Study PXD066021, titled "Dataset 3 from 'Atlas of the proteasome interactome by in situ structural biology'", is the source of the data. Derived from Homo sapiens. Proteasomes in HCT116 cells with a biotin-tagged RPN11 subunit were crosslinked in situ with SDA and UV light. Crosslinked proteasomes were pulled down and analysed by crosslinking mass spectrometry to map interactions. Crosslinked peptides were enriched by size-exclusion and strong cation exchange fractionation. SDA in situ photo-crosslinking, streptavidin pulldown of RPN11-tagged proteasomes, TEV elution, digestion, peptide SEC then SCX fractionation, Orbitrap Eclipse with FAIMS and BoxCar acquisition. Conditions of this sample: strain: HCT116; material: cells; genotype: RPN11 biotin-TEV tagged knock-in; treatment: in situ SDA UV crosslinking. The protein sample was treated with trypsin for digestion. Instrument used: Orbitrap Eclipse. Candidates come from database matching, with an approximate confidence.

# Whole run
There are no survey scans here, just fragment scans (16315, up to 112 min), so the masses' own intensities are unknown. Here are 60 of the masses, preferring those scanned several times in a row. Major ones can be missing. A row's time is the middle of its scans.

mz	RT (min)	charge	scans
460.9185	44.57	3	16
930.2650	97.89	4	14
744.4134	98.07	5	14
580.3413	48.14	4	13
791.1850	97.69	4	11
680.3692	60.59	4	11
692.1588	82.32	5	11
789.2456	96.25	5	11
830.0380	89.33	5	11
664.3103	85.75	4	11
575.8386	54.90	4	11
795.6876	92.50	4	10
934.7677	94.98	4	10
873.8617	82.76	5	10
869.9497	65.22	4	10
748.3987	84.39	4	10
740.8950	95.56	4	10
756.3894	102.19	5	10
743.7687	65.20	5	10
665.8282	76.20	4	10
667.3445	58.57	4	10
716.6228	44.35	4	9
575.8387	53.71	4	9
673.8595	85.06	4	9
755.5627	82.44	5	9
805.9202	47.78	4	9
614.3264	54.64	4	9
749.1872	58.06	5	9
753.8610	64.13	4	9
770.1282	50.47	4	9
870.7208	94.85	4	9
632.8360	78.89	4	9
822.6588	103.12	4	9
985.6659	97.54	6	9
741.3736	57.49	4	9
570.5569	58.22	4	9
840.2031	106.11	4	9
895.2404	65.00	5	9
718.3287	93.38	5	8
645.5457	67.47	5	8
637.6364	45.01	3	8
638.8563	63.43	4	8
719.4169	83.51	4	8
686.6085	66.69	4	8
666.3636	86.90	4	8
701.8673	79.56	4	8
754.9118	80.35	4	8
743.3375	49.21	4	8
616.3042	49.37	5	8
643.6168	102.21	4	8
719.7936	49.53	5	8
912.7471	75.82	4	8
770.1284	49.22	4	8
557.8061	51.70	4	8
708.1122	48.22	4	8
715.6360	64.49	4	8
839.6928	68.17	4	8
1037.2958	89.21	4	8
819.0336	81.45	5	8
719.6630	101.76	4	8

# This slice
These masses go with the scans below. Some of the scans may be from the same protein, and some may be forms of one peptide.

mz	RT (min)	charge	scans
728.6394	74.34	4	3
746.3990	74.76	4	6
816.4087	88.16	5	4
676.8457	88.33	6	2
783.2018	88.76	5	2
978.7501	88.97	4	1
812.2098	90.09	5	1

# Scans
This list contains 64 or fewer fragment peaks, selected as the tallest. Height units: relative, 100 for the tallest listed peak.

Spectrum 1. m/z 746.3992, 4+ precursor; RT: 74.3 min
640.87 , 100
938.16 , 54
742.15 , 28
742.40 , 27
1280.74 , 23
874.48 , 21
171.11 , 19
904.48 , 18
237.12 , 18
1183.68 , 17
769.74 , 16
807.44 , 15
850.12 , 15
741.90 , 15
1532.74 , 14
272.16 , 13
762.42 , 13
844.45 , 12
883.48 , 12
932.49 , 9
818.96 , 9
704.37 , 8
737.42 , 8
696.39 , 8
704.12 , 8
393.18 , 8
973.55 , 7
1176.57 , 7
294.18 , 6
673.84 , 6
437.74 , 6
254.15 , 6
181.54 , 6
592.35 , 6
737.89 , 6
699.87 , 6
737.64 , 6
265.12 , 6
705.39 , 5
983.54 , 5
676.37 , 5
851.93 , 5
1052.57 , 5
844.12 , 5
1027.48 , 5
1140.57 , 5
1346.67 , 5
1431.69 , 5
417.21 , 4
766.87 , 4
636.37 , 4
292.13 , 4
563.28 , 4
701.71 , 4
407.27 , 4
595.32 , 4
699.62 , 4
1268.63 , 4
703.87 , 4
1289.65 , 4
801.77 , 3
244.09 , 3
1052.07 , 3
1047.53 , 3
What it could be:
1) AVTYQLGFHSIELNEPPLVHTAASLFK (confidence 0.99)
Ion assignments:
  171.11 b2
  237.12 internal TY-CO
  244.09 internal NE
  254.15 b3-H2O
  265.12 internal TY
  272.16 b3
  292.13 internal YQ
  294.18 y2
  393.18 internal TYQ
  407.27 y3
  417.21 b4-H2O
  437.74 y8^2+
  563.28 b5
  592.35 y11^2+
  636.37 y6
  640.87 y12^2+
  673.84 b12^2+
  676.37 b6
  696.39 y13-H2O^2+
  701.71 y19^3+
  703.87 y25^4+
  704.12 y25^4+ M+1
  704.37 y25^4+ M+2
  705.39 y13^2+
  737.42 y7
  741.90 prec-H2O^4+
  742.15 prec-NH3^4+
  742.40 prec-NH3^4+ M+1
  762.42 y14^2+
  769.74 y21^3+
  807.44 y22^3+
  818.96 y15^2+
  850.12 y23^3+
  851.93 b15^2+
  874.48 y8
  883.48 y16^2+
  904.48 y24^3+
  938.16 y25^3+
  973.55 y9
  983.54 y18^2+
  1052.07 y19^2+
  1052.57 y19^2+ M+1
  1183.68 y11
  1280.74 y12
  1346.67 b12

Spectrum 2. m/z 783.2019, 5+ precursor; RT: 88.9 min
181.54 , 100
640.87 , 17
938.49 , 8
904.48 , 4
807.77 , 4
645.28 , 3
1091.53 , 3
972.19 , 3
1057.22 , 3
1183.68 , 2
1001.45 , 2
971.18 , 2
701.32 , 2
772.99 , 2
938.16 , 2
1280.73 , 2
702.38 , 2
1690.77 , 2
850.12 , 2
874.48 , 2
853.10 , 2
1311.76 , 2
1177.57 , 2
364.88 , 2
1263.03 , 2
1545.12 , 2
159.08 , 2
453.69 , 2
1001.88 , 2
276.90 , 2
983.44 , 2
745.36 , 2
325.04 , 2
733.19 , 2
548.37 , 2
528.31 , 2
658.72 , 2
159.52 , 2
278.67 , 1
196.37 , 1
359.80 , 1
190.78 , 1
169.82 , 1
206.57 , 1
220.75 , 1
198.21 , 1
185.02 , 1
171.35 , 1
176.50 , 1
Against scan 1, the neutral mass is about 929.41 Da heavier. The peaks in common include scan 1's y8, y11, y12, y12^2+, y23^3+, y24^3+ and y25^3+.
What it could be:
1) SAADTQAVADAVTYQLGFHSIELNEPPLVHTAASLFK (confidence 0.90)
Ion assignments:
  159.08 b2
  640.87 y12^2+
  645.28 b7
  850.12 y23^3+
  874.48 y8
  904.48 y24^3+
  938.16 y25^3+
  971.18 y26^3+
  983.44 b11-H2O
  1001.45 b11
  1183.68 y11
  1280.73 y12

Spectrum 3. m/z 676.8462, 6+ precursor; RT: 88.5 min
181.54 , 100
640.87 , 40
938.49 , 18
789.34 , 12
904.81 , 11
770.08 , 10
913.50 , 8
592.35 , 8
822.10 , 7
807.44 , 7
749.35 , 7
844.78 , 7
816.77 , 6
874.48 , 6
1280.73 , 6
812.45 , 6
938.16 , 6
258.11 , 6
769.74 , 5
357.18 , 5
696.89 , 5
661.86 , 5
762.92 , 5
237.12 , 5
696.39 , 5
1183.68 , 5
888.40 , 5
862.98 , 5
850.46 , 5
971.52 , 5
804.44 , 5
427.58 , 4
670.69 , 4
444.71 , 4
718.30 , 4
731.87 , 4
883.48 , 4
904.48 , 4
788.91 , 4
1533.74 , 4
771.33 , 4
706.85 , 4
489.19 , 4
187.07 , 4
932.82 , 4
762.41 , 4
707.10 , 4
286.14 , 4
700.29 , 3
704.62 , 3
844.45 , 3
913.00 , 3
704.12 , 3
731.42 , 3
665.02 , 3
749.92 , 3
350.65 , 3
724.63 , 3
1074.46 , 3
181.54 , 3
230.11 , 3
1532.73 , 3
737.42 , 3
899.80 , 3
Compared with scan 2, this peptide measures about 144.06 Da heavier. Shared peaks include that scan's y8, y11, y12, y12^2+, y24^3+ and y25^3+. Moved by the same mass: scan 2's b7 to 789.34 (b9 here).
What it could be:
1) SGSAADTQAVADAVTYQLGFHSIELNEPPLVHTAASLFK (confidence 0.90)
Ion assignments:
  230.11 internal SAA
  258.11 internal AAD
  286.14 internal VAD
  357.18 internal ELN
  427.58 y12^3+
  489.19 b6
  592.35 y11^2+
  640.87 y12^2+
  696.39 y13-H2O^2+
  696.89 y13-H2O^2+ M+1
  700.29 b8-H2O
  718.30 b8
  737.42 y7
  762.41 y14^2+
  762.92 y14^2+ M+1
  769.74 y21^3+
  770.08 y21^3+ M+1
  771.33 b9-H2O
  789.34 b9
  807.44 y22^3+
  874.48 y8
  883.48 y16^2+
  888.40 b10
  904.48 y24^3+
  904.81 y24^3+ M+1
  938.16 y25^3+
  938.49 y25^3+ M+1
  1074.46 b12
  1183.68 y11
  1280.73 y12
  1533.74 b30-NH3^2+

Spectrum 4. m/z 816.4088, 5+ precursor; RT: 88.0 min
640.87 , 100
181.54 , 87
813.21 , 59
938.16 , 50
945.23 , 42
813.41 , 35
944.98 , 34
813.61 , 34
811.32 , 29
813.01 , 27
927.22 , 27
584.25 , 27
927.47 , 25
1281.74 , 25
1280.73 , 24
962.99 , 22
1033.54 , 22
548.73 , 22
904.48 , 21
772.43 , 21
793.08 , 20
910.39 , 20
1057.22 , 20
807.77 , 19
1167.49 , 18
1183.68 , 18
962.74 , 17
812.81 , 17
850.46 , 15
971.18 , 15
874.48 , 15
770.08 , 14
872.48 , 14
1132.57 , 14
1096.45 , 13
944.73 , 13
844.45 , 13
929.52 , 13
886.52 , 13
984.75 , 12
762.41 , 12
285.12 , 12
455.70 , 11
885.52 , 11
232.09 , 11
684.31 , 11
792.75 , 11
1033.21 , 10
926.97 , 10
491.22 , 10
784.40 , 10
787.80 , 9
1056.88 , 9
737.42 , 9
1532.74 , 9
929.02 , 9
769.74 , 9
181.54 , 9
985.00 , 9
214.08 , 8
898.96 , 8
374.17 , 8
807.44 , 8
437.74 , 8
What it could be:
1) SGSAADTQAVADAVTYQLGFHSIELNEPPLVHTAASLFK plus a sodium ion in place of a proton (+21.982 Da), site not determined (confidence 0.40)
Ion assignments:
  214.08 b3-H2O
  232.09 b3
  285.12 b4-H2O
  374.17 b5
  437.74 y8^2+
  640.87 y12^2+
  737.42 y7
  762.41 y14^2+
  769.74 y21^3+
  770.08 y21^3+ M+1
  807.44 y22^3+
  807.77 y22^3+ M+1
  811.32 b9
  812.81 prec-H2O^5+
  813.01 prec-NH3^5+
  813.21 prec-NH3^5+ M+1
  813.41 prec-NH3^5+ M+2
  813.61 prec-NH3^5+ M+3
  874.48 y8
  904.48 y24^3+
  910.39 b10
  938.16 y25^3+
  971.18 y26^3+
  1033.21 y28^3+
  1033.54 y28^3+ M+1
  1056.88 y29^3+
  1057.22 y29^3+ M+1
  1096.45 b12
  1167.49 b13
  1183.68 y11
  1280.73 y12
  1281.74 y12 M+1

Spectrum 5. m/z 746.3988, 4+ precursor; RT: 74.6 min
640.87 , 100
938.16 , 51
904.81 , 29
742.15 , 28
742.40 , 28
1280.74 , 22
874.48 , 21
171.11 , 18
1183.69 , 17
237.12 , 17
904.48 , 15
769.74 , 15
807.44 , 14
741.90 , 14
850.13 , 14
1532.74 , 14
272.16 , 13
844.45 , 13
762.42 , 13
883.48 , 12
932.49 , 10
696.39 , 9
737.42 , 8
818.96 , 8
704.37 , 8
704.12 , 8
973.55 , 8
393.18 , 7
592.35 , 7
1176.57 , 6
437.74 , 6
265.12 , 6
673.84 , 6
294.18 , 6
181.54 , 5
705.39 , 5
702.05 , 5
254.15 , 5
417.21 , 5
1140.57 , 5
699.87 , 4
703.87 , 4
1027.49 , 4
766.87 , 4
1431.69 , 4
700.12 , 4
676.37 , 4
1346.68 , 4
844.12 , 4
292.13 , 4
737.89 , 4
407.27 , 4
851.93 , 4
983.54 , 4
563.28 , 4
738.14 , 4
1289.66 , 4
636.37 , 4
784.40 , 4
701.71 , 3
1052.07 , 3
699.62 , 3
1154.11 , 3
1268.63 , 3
The same precursor as scan 1 and at about the same time. Shared peaks include scan 1's y19^2+, y19^3+, y21^3+, y22^3+, y23^3+, y24^3+, y25^3+ and y25^4+.
What it could be:
1) AVTYQLGFHSIELNEPPLVHTAASLFK (confidence 0.99)
Ion assignments:
  171.11 b2
  237.12 internal TY-CO
  254.15 b3-H2O
  265.12 internal TY
  272.16 b3
  292.13 internal YQ
  294.18 y2
  393.18 internal TYQ
  407.27 y3
  417.21 b4-H2O
  437.74 y8^2+
  563.28 b5
  592.35 y11^2+
  636.37 y6
  640.87 y12^2+
  673.84 b12^2+
  676.37 b6
  696.39 y13-H2O^2+
  701.71 y19^3+
  702.05 y19^3+ M+1
  703.87 y25^4+
  704.12 y25^4+ M+1
  704.37 y25^4+ M+2
  705.39 y13^2+
  737.42 y7
  741.90 prec-H2O^4+
  742.15 prec-NH3^4+
  742.40 prec-NH3^4+ M+1
  762.42 y14^2+
  769.74 y21^3+
  807.44 y22^3+
  818.96 y15^2+
  850.13 y23^3+
  851.93 b15^2+
  874.48 y8
  883.48 y16^2+
  904.48 y24^3+
  904.81 y24^3+ M+1
  938.16 y25^3+
  973.55 y9
  983.54 y18^2+
  1052.07 y19^2+
  1154.11 y21^2+
  1183.69 y11
  1280.74 y12
  1346.68 b12

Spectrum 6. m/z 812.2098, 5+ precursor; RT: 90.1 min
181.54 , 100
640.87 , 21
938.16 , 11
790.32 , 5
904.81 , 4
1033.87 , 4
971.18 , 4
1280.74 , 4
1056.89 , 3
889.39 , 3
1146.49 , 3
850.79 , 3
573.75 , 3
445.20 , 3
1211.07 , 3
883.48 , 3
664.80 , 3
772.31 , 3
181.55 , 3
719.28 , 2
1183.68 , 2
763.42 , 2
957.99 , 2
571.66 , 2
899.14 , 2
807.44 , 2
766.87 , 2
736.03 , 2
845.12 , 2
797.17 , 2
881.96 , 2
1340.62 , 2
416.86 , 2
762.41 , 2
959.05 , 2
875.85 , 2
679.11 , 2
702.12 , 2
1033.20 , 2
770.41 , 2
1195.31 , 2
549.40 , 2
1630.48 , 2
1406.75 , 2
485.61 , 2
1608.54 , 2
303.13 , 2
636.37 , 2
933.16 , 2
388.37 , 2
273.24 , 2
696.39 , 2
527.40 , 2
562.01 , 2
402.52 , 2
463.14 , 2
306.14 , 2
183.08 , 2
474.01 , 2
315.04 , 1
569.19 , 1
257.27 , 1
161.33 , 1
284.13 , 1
Compared with scan 3, the neutral mass is about 0.98 Da heavier. The peaks in common include that scan's y11, y12, y12^2+, y14^2+, y16^2+, y22^3+ and y25^3+. Moved by the same mass: scan 3's b8 to 719.28, b9 to 790.32, b10 to 889.39.
What it could be:
1) SGSAADTQ(deam)AVADAVTYQLGFHSIELNEPPLVHTAASLFK (confidence 0.85)
Ion assignments:
  303.13 b4
  636.37 y6
  640.87 y12^2+
  696.39 y13-H2O^2+
  719.28 b8
  762.41 y14^2+
  772.31 b9-H2O
  790.32 b9
  807.44 y22^3+
  883.48 y16^2+
  889.39 b10
  938.16 y25^3+
  971.18 y26^3+
  1033.20 y28^3+
  1056.89 y29^3+
  1146.49 b13
  1183.68 y11
  1211.07 b24^2+
  1280.74 y12
  1406.75 y25^2+

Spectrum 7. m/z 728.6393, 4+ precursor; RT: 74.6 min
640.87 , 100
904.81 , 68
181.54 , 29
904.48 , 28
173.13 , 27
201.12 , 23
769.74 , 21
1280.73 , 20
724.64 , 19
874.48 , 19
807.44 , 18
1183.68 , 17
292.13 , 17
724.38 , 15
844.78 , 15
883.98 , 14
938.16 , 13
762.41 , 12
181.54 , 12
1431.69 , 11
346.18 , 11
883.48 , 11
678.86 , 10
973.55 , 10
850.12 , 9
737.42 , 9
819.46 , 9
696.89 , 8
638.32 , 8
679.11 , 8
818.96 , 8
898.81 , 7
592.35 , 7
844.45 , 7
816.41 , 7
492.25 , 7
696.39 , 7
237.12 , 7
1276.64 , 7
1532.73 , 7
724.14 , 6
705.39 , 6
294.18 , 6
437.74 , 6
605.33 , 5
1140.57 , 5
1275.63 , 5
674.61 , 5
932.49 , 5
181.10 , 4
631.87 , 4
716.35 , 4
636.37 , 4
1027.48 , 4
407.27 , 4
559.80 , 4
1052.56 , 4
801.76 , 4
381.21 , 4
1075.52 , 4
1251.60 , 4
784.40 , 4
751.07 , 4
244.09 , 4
Compared with scan 5, the neutral mass is about 71.04 Da lighter. Shared peaks include that scan's y14^2+, y15^2+, y16^2+, y21^3+, y22^3+, y23^3+, y24^3+ and y25^3+. Shifted by that mass, divided by the ion's charge: that scan's b3 to 201.12 (b2 here), b5 to 492.25 (b4 here), b6 to 605.33 (b5 here), b12 to 1275.63 (b11 here), b12^2+ to 638.32 (b11^2+ here).
What it could be:
1) VTYQLGFHSIELNEPPLVHTAASLFK (confidence 0.99)
Ion assignments:
  173.13 a2
  201.12 b2
  244.09 internal NE
  292.13 internal YQ
  294.18 y2
  346.18 b3-H2O
  407.27 y3
  437.74 y8^2+
  492.25 b4
  592.35 y11^2+
  605.33 b5
  631.87 y12-H2O^2+
  636.37 y6
  638.32 b11^2+
  640.87 y12^2+
  696.39 y13-H2O^2+
  696.89 y13-H2O^2+ M+1
  705.39 y13^2+
  724.14 prec-H2O^4+
  724.38 prec-NH3^4+
  724.64 prec-NH3^4+ M+1
  737.42 y7
  762.41 y14^2+
  769.74 y21^3+
  807.44 y22^3+
  816.41 b14^2+
  818.96 y15^2+
  819.46 y15^2+ M+1
  850.12 y23^3+
  874.48 y8
  883.48 y16^2+
  883.98 y16^2+ M+1
  904.48 y24^3+
  904.81 y24^3+ M+1
  938.16 y25^3+
  973.55 y9
  1183.68 y11
  1275.63 b11
  1276.64 b11 M+1
  1280.73 y12

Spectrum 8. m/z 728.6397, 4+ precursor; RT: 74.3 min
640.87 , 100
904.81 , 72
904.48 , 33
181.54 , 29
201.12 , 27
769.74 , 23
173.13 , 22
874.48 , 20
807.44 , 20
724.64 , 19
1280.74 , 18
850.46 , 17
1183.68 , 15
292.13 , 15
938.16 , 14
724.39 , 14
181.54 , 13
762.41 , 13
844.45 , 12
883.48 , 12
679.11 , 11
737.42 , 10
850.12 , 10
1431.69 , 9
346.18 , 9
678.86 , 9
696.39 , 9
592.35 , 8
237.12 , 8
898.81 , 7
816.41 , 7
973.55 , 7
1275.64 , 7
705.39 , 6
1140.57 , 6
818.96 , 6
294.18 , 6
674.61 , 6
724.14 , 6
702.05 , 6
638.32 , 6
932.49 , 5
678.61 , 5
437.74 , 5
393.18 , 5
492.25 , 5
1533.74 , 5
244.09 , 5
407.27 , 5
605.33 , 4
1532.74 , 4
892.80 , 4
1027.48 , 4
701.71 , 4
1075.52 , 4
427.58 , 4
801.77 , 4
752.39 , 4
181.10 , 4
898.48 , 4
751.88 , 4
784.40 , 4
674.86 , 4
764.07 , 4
Same precursor as scan 7 and at about the same time. The peaks in common include that scan's y14^2+, y15^2+, y16^2+, y21^3+, y22^3+, y23^3+, y24^3+ and y25^3+.
What it could be:
1) VTYQLGFHSIELNEPPLVHTAASLFK (confidence 0.99)
Ion assignments:
  173.13 a2
  201.12 b2
  244.09 internal NE
  292.13 internal YQ
  294.18 y2
  346.18 b3-H2O
  393.18 internal TYQ
  407.27 y3
  427.58 y12^3+
  437.74 y8^2+
  492.25 b4
  592.35 y11^2+
  605.33 b5
  638.32 b11^2+
  640.87 y12^2+
  678.61 y24^4+
  678.86 y24^4+ M+1
  679.11 y24^4+ M+2
  696.39 y13-H2O^2+
  701.71 y19^3+
  702.05 y19^3+ M+1
  705.39 y13^2+
  724.14 prec-H2O^4+
  724.39 prec-NH3^4+
  724.64 prec-NH3^4+ M+1
  737.42 y7
  751.88 b13^2+
  752.39 b13^2+ M+1
  762.41 y14^2+
  769.74 y21^3+
  807.44 y22^3+
  816.41 b14^2+
  818.96 y15^2+
  850.12 y23^3+
  850.46 y23^3+ M+1
  874.48 y8
  883.48 y16^2+
  904.48 y24^3+
  904.81 y24^3+ M+1
  938.16 y25^3+
  973.55 y9
  1183.68 y11
  1275.64 b11
  1280.74 y12

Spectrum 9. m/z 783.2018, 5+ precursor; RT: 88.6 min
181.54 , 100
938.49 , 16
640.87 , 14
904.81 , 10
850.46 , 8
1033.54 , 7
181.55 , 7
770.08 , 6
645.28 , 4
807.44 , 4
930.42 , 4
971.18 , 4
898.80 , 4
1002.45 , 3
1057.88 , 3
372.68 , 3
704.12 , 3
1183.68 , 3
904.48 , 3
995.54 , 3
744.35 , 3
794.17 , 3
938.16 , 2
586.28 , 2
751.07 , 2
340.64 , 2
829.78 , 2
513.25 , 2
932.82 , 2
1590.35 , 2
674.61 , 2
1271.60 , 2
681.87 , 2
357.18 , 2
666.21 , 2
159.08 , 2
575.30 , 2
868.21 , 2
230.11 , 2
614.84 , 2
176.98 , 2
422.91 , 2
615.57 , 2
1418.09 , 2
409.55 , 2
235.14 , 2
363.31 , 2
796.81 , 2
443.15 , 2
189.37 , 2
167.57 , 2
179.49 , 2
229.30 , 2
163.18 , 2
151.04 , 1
The same precursor as scan 2 and at about the same time. Shared peaks include that scan's b2, b7, y11, y12^2+, y24^3+, y25^3+ and y26^3+.
What it could be:
1) SAADTQAVADAVTYQLGFHSIELNEPPLVHTAASLFK (confidence 0.90)
Ion assignments:
  159.08 b2
  230.11 b3
  640.87 y12^2+
  645.28 b7
  744.35 b8
  807.44 y22^3+
  904.48 y24^3+
  930.42 b10
  938.16 y25^3+
  971.18 y26^3+
  1183.68 y11

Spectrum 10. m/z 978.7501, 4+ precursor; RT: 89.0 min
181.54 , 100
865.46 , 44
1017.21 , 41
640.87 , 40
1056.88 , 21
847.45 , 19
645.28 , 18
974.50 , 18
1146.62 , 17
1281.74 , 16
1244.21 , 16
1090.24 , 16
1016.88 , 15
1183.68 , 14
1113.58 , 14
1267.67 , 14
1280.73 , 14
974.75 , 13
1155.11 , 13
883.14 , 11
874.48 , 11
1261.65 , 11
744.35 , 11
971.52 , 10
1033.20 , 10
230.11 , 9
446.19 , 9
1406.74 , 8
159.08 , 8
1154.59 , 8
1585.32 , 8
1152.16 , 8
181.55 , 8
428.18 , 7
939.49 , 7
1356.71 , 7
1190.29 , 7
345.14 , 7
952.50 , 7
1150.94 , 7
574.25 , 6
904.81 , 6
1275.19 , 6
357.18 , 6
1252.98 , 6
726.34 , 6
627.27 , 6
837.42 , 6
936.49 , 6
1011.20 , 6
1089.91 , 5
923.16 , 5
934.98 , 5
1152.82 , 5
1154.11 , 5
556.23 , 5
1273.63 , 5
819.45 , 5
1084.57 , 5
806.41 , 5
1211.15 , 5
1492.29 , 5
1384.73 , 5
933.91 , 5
The same neutral mass as scan 9, at another charge and at about the same time. The peaks in common include that scan's b2, b3, b7, b8, y11 and y12^2+.
What it could be:
1) SAADTQAVADAVTYQLGFHSIELNEPPLVHTAASLFK (confidence 0.90)
Ion assignments:
  159.08 b2
  230.11 b3
  345.14 b4
  357.18 internal ELN
  428.18 b5-H2O
  446.19 b5
  556.23 b6-H2O
  574.25 b6
  627.27 b7-H2O
  640.87 y12^2+
  645.28 b7
  726.34 b8-H2O
  744.35 b8
  874.48 y8
  974.50 prec-NH3^4+
  974.75 prec-NH3^4+ M+1
  1033.20 y28^3+
  1056.88 y29^3+
  1089.91 y30^3+
  1090.24 y30^3+ M+1
  1113.58 y31^3+
  1154.11 y21^2+
  1183.68 y11
  1280.73 y12
  1281.74 y12 M+1
  1406.74 y25^2+

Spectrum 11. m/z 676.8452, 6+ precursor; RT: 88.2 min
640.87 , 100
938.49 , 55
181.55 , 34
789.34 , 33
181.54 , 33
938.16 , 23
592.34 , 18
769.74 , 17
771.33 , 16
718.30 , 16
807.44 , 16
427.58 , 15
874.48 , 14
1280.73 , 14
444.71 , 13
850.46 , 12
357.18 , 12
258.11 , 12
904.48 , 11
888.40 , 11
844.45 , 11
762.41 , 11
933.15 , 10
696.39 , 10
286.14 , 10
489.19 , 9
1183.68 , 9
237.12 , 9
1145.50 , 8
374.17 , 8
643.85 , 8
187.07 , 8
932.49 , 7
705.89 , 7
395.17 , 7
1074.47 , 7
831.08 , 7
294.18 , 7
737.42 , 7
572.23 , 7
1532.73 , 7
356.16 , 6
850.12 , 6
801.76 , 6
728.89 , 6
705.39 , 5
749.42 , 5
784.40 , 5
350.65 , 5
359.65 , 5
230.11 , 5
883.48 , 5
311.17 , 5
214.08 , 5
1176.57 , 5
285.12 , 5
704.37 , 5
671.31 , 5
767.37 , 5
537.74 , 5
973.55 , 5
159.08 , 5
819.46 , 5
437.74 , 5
The same precursor as scan 3 and at about the same time. Shared peaks include that scan's y12^2+, y12^3+, y14^2+, y16^2+, y21^3+, y22^3+, y24^3+ and y25^3+.
What it could be:
1) SGSAADTQAVADAVTYQLGFHSIELNEPPLVHTAASLFK (confidence 0.99)
Ion assignments:
  159.08 internal SA
  187.07 internal AD
  214.08 b3-H2O
  230.11 internal TQ
  258.11 internal AAD
  285.12 b4-H2O
  286.14 internal VAD
  294.18 y2
  356.16 b5-H2O
  357.18 internal ELN
  374.17 b5
  427.58 y12^3+
  437.74 y8^2+
  489.19 b6
  572.23 b7-H2O
  592.34 y11^2+
  640.87 y12^2+
  696.39 y13-H2O^2+
  705.39 y13^2+
  705.89 y13^2+ M+1
  718.30 b8
  737.42 y7
  762.41 y14^2+
  769.74 y21^3+
  771.33 b9-H2O
  789.34 b9
  807.44 y22^3+
  850.12 y23^3+
  850.46 y23^3+ M+1
  874.48 y8
  883.48 y16^2+
  888.40 b10
  904.48 y24^3+
  938.16 y25^3+
  938.49 y25^3+ M+1
  973.55 y9
  1074.47 b12
  1145.50 b13
  1183.68 y11
  1280.73 y12

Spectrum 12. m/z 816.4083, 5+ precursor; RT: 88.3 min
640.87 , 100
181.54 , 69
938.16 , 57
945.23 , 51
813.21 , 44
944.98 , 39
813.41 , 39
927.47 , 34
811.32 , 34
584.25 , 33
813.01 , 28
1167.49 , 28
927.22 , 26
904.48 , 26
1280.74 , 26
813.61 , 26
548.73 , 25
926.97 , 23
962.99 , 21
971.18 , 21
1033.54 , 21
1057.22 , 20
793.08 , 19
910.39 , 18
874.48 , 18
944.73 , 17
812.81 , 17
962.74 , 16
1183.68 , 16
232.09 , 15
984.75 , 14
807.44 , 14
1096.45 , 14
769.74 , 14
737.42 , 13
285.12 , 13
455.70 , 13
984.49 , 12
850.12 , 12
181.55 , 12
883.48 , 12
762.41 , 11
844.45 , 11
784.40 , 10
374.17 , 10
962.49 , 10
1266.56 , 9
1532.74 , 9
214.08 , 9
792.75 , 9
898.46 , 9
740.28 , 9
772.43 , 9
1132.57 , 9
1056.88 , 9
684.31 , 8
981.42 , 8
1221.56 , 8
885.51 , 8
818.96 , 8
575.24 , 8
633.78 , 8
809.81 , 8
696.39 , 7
Compared with scan 3, this peptide measures about 21.97 Da heavier. The peaks in common include that scan's y12, y12^2+, y14^2+, y16^2+, y21^3+, y22^3+, y24^3+ and y25^3+. Moved by the same mass: that scan's b8 to 740.28, b9 to 811.32, b10 to 910.39, b12 to 1096.45.
What it could be:
1) SGSAADTQAVADAVTYQLGFHSIELNEPPLVHTAASLFK with a sodium ion in place of a proton (+21.982 Da) (unlocalised) (confidence 0.90)
Ion assignments:
  214.08 b3-H2O
  232.09 b3
  285.12 b4-H2O
  374.17 b5
  640.87 y12^2+
  696.39 y13-H2O^2+
  737.42 y7
  740.28 b8
  762.41 y14^2+
  769.74 y21^3+
  807.44 y22^3+
  811.32 b9
  812.81 prec-H2O^5+
  813.01 prec-NH3^5+
  813.21 prec-NH3^5+ M+1
  813.41 prec-NH3^5+ M+2
  813.61 prec-NH3^5+ M+3
  818.96 y15^2+
  850.12 y23^3+
  874.48 y8
  883.48 y16^2+
  904.48 y24^3+
  910.39 b10
  938.16 y25^3+
  971.18 y26^3+
  981.42 b11
  1056.88 y29^3+
  1057.22 y29^3+ M+1
  1096.45 b12
  1167.49 b13
  1183.68 y11
  1221.56 b24^2+
  1266.56 b14
  1280.74 y12

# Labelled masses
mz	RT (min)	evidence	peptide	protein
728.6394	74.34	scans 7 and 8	VTYQLGFHSIELNEPPLVHTAASLFK	PSMB6
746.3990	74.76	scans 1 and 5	AVTYQLGFHSIELNEPPLVHTAASLFK	PSMB6
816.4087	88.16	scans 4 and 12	SGSAADTQAVADAVTYQLGFHSIELNEPPLVHTAASLFK and a sodium ion in place of a proton (+21.982 Da), position not fixed by the fragments	PSMB6
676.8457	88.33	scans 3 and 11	SGSAADTQAVADAVTYQLGFHSIELNEPPLVHTAASLFK	PSMB6
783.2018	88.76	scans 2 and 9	SAADTQAVADAVTYQLGFHSIELNEPPLVHTAASLFK	PSMB6
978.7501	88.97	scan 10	SAADTQAVADAVTYQLGFHSIELNEPPLVHTAASLFK	PSMB6
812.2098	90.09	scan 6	SGSAADTQ(deam)AVADAVTYQLGFHSIELNEPPLVHTAASLFK	PSMB6

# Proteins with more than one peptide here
- Scans 1, 2, 3, 5, 6, 7, 8, 9, 10, 11 and 12: 4 peptides of Proteasome subunit beta type-6 (PSMB6, P28072). These scans cover residues 80-118 of its 239 residues. Scan 4 may belong here too.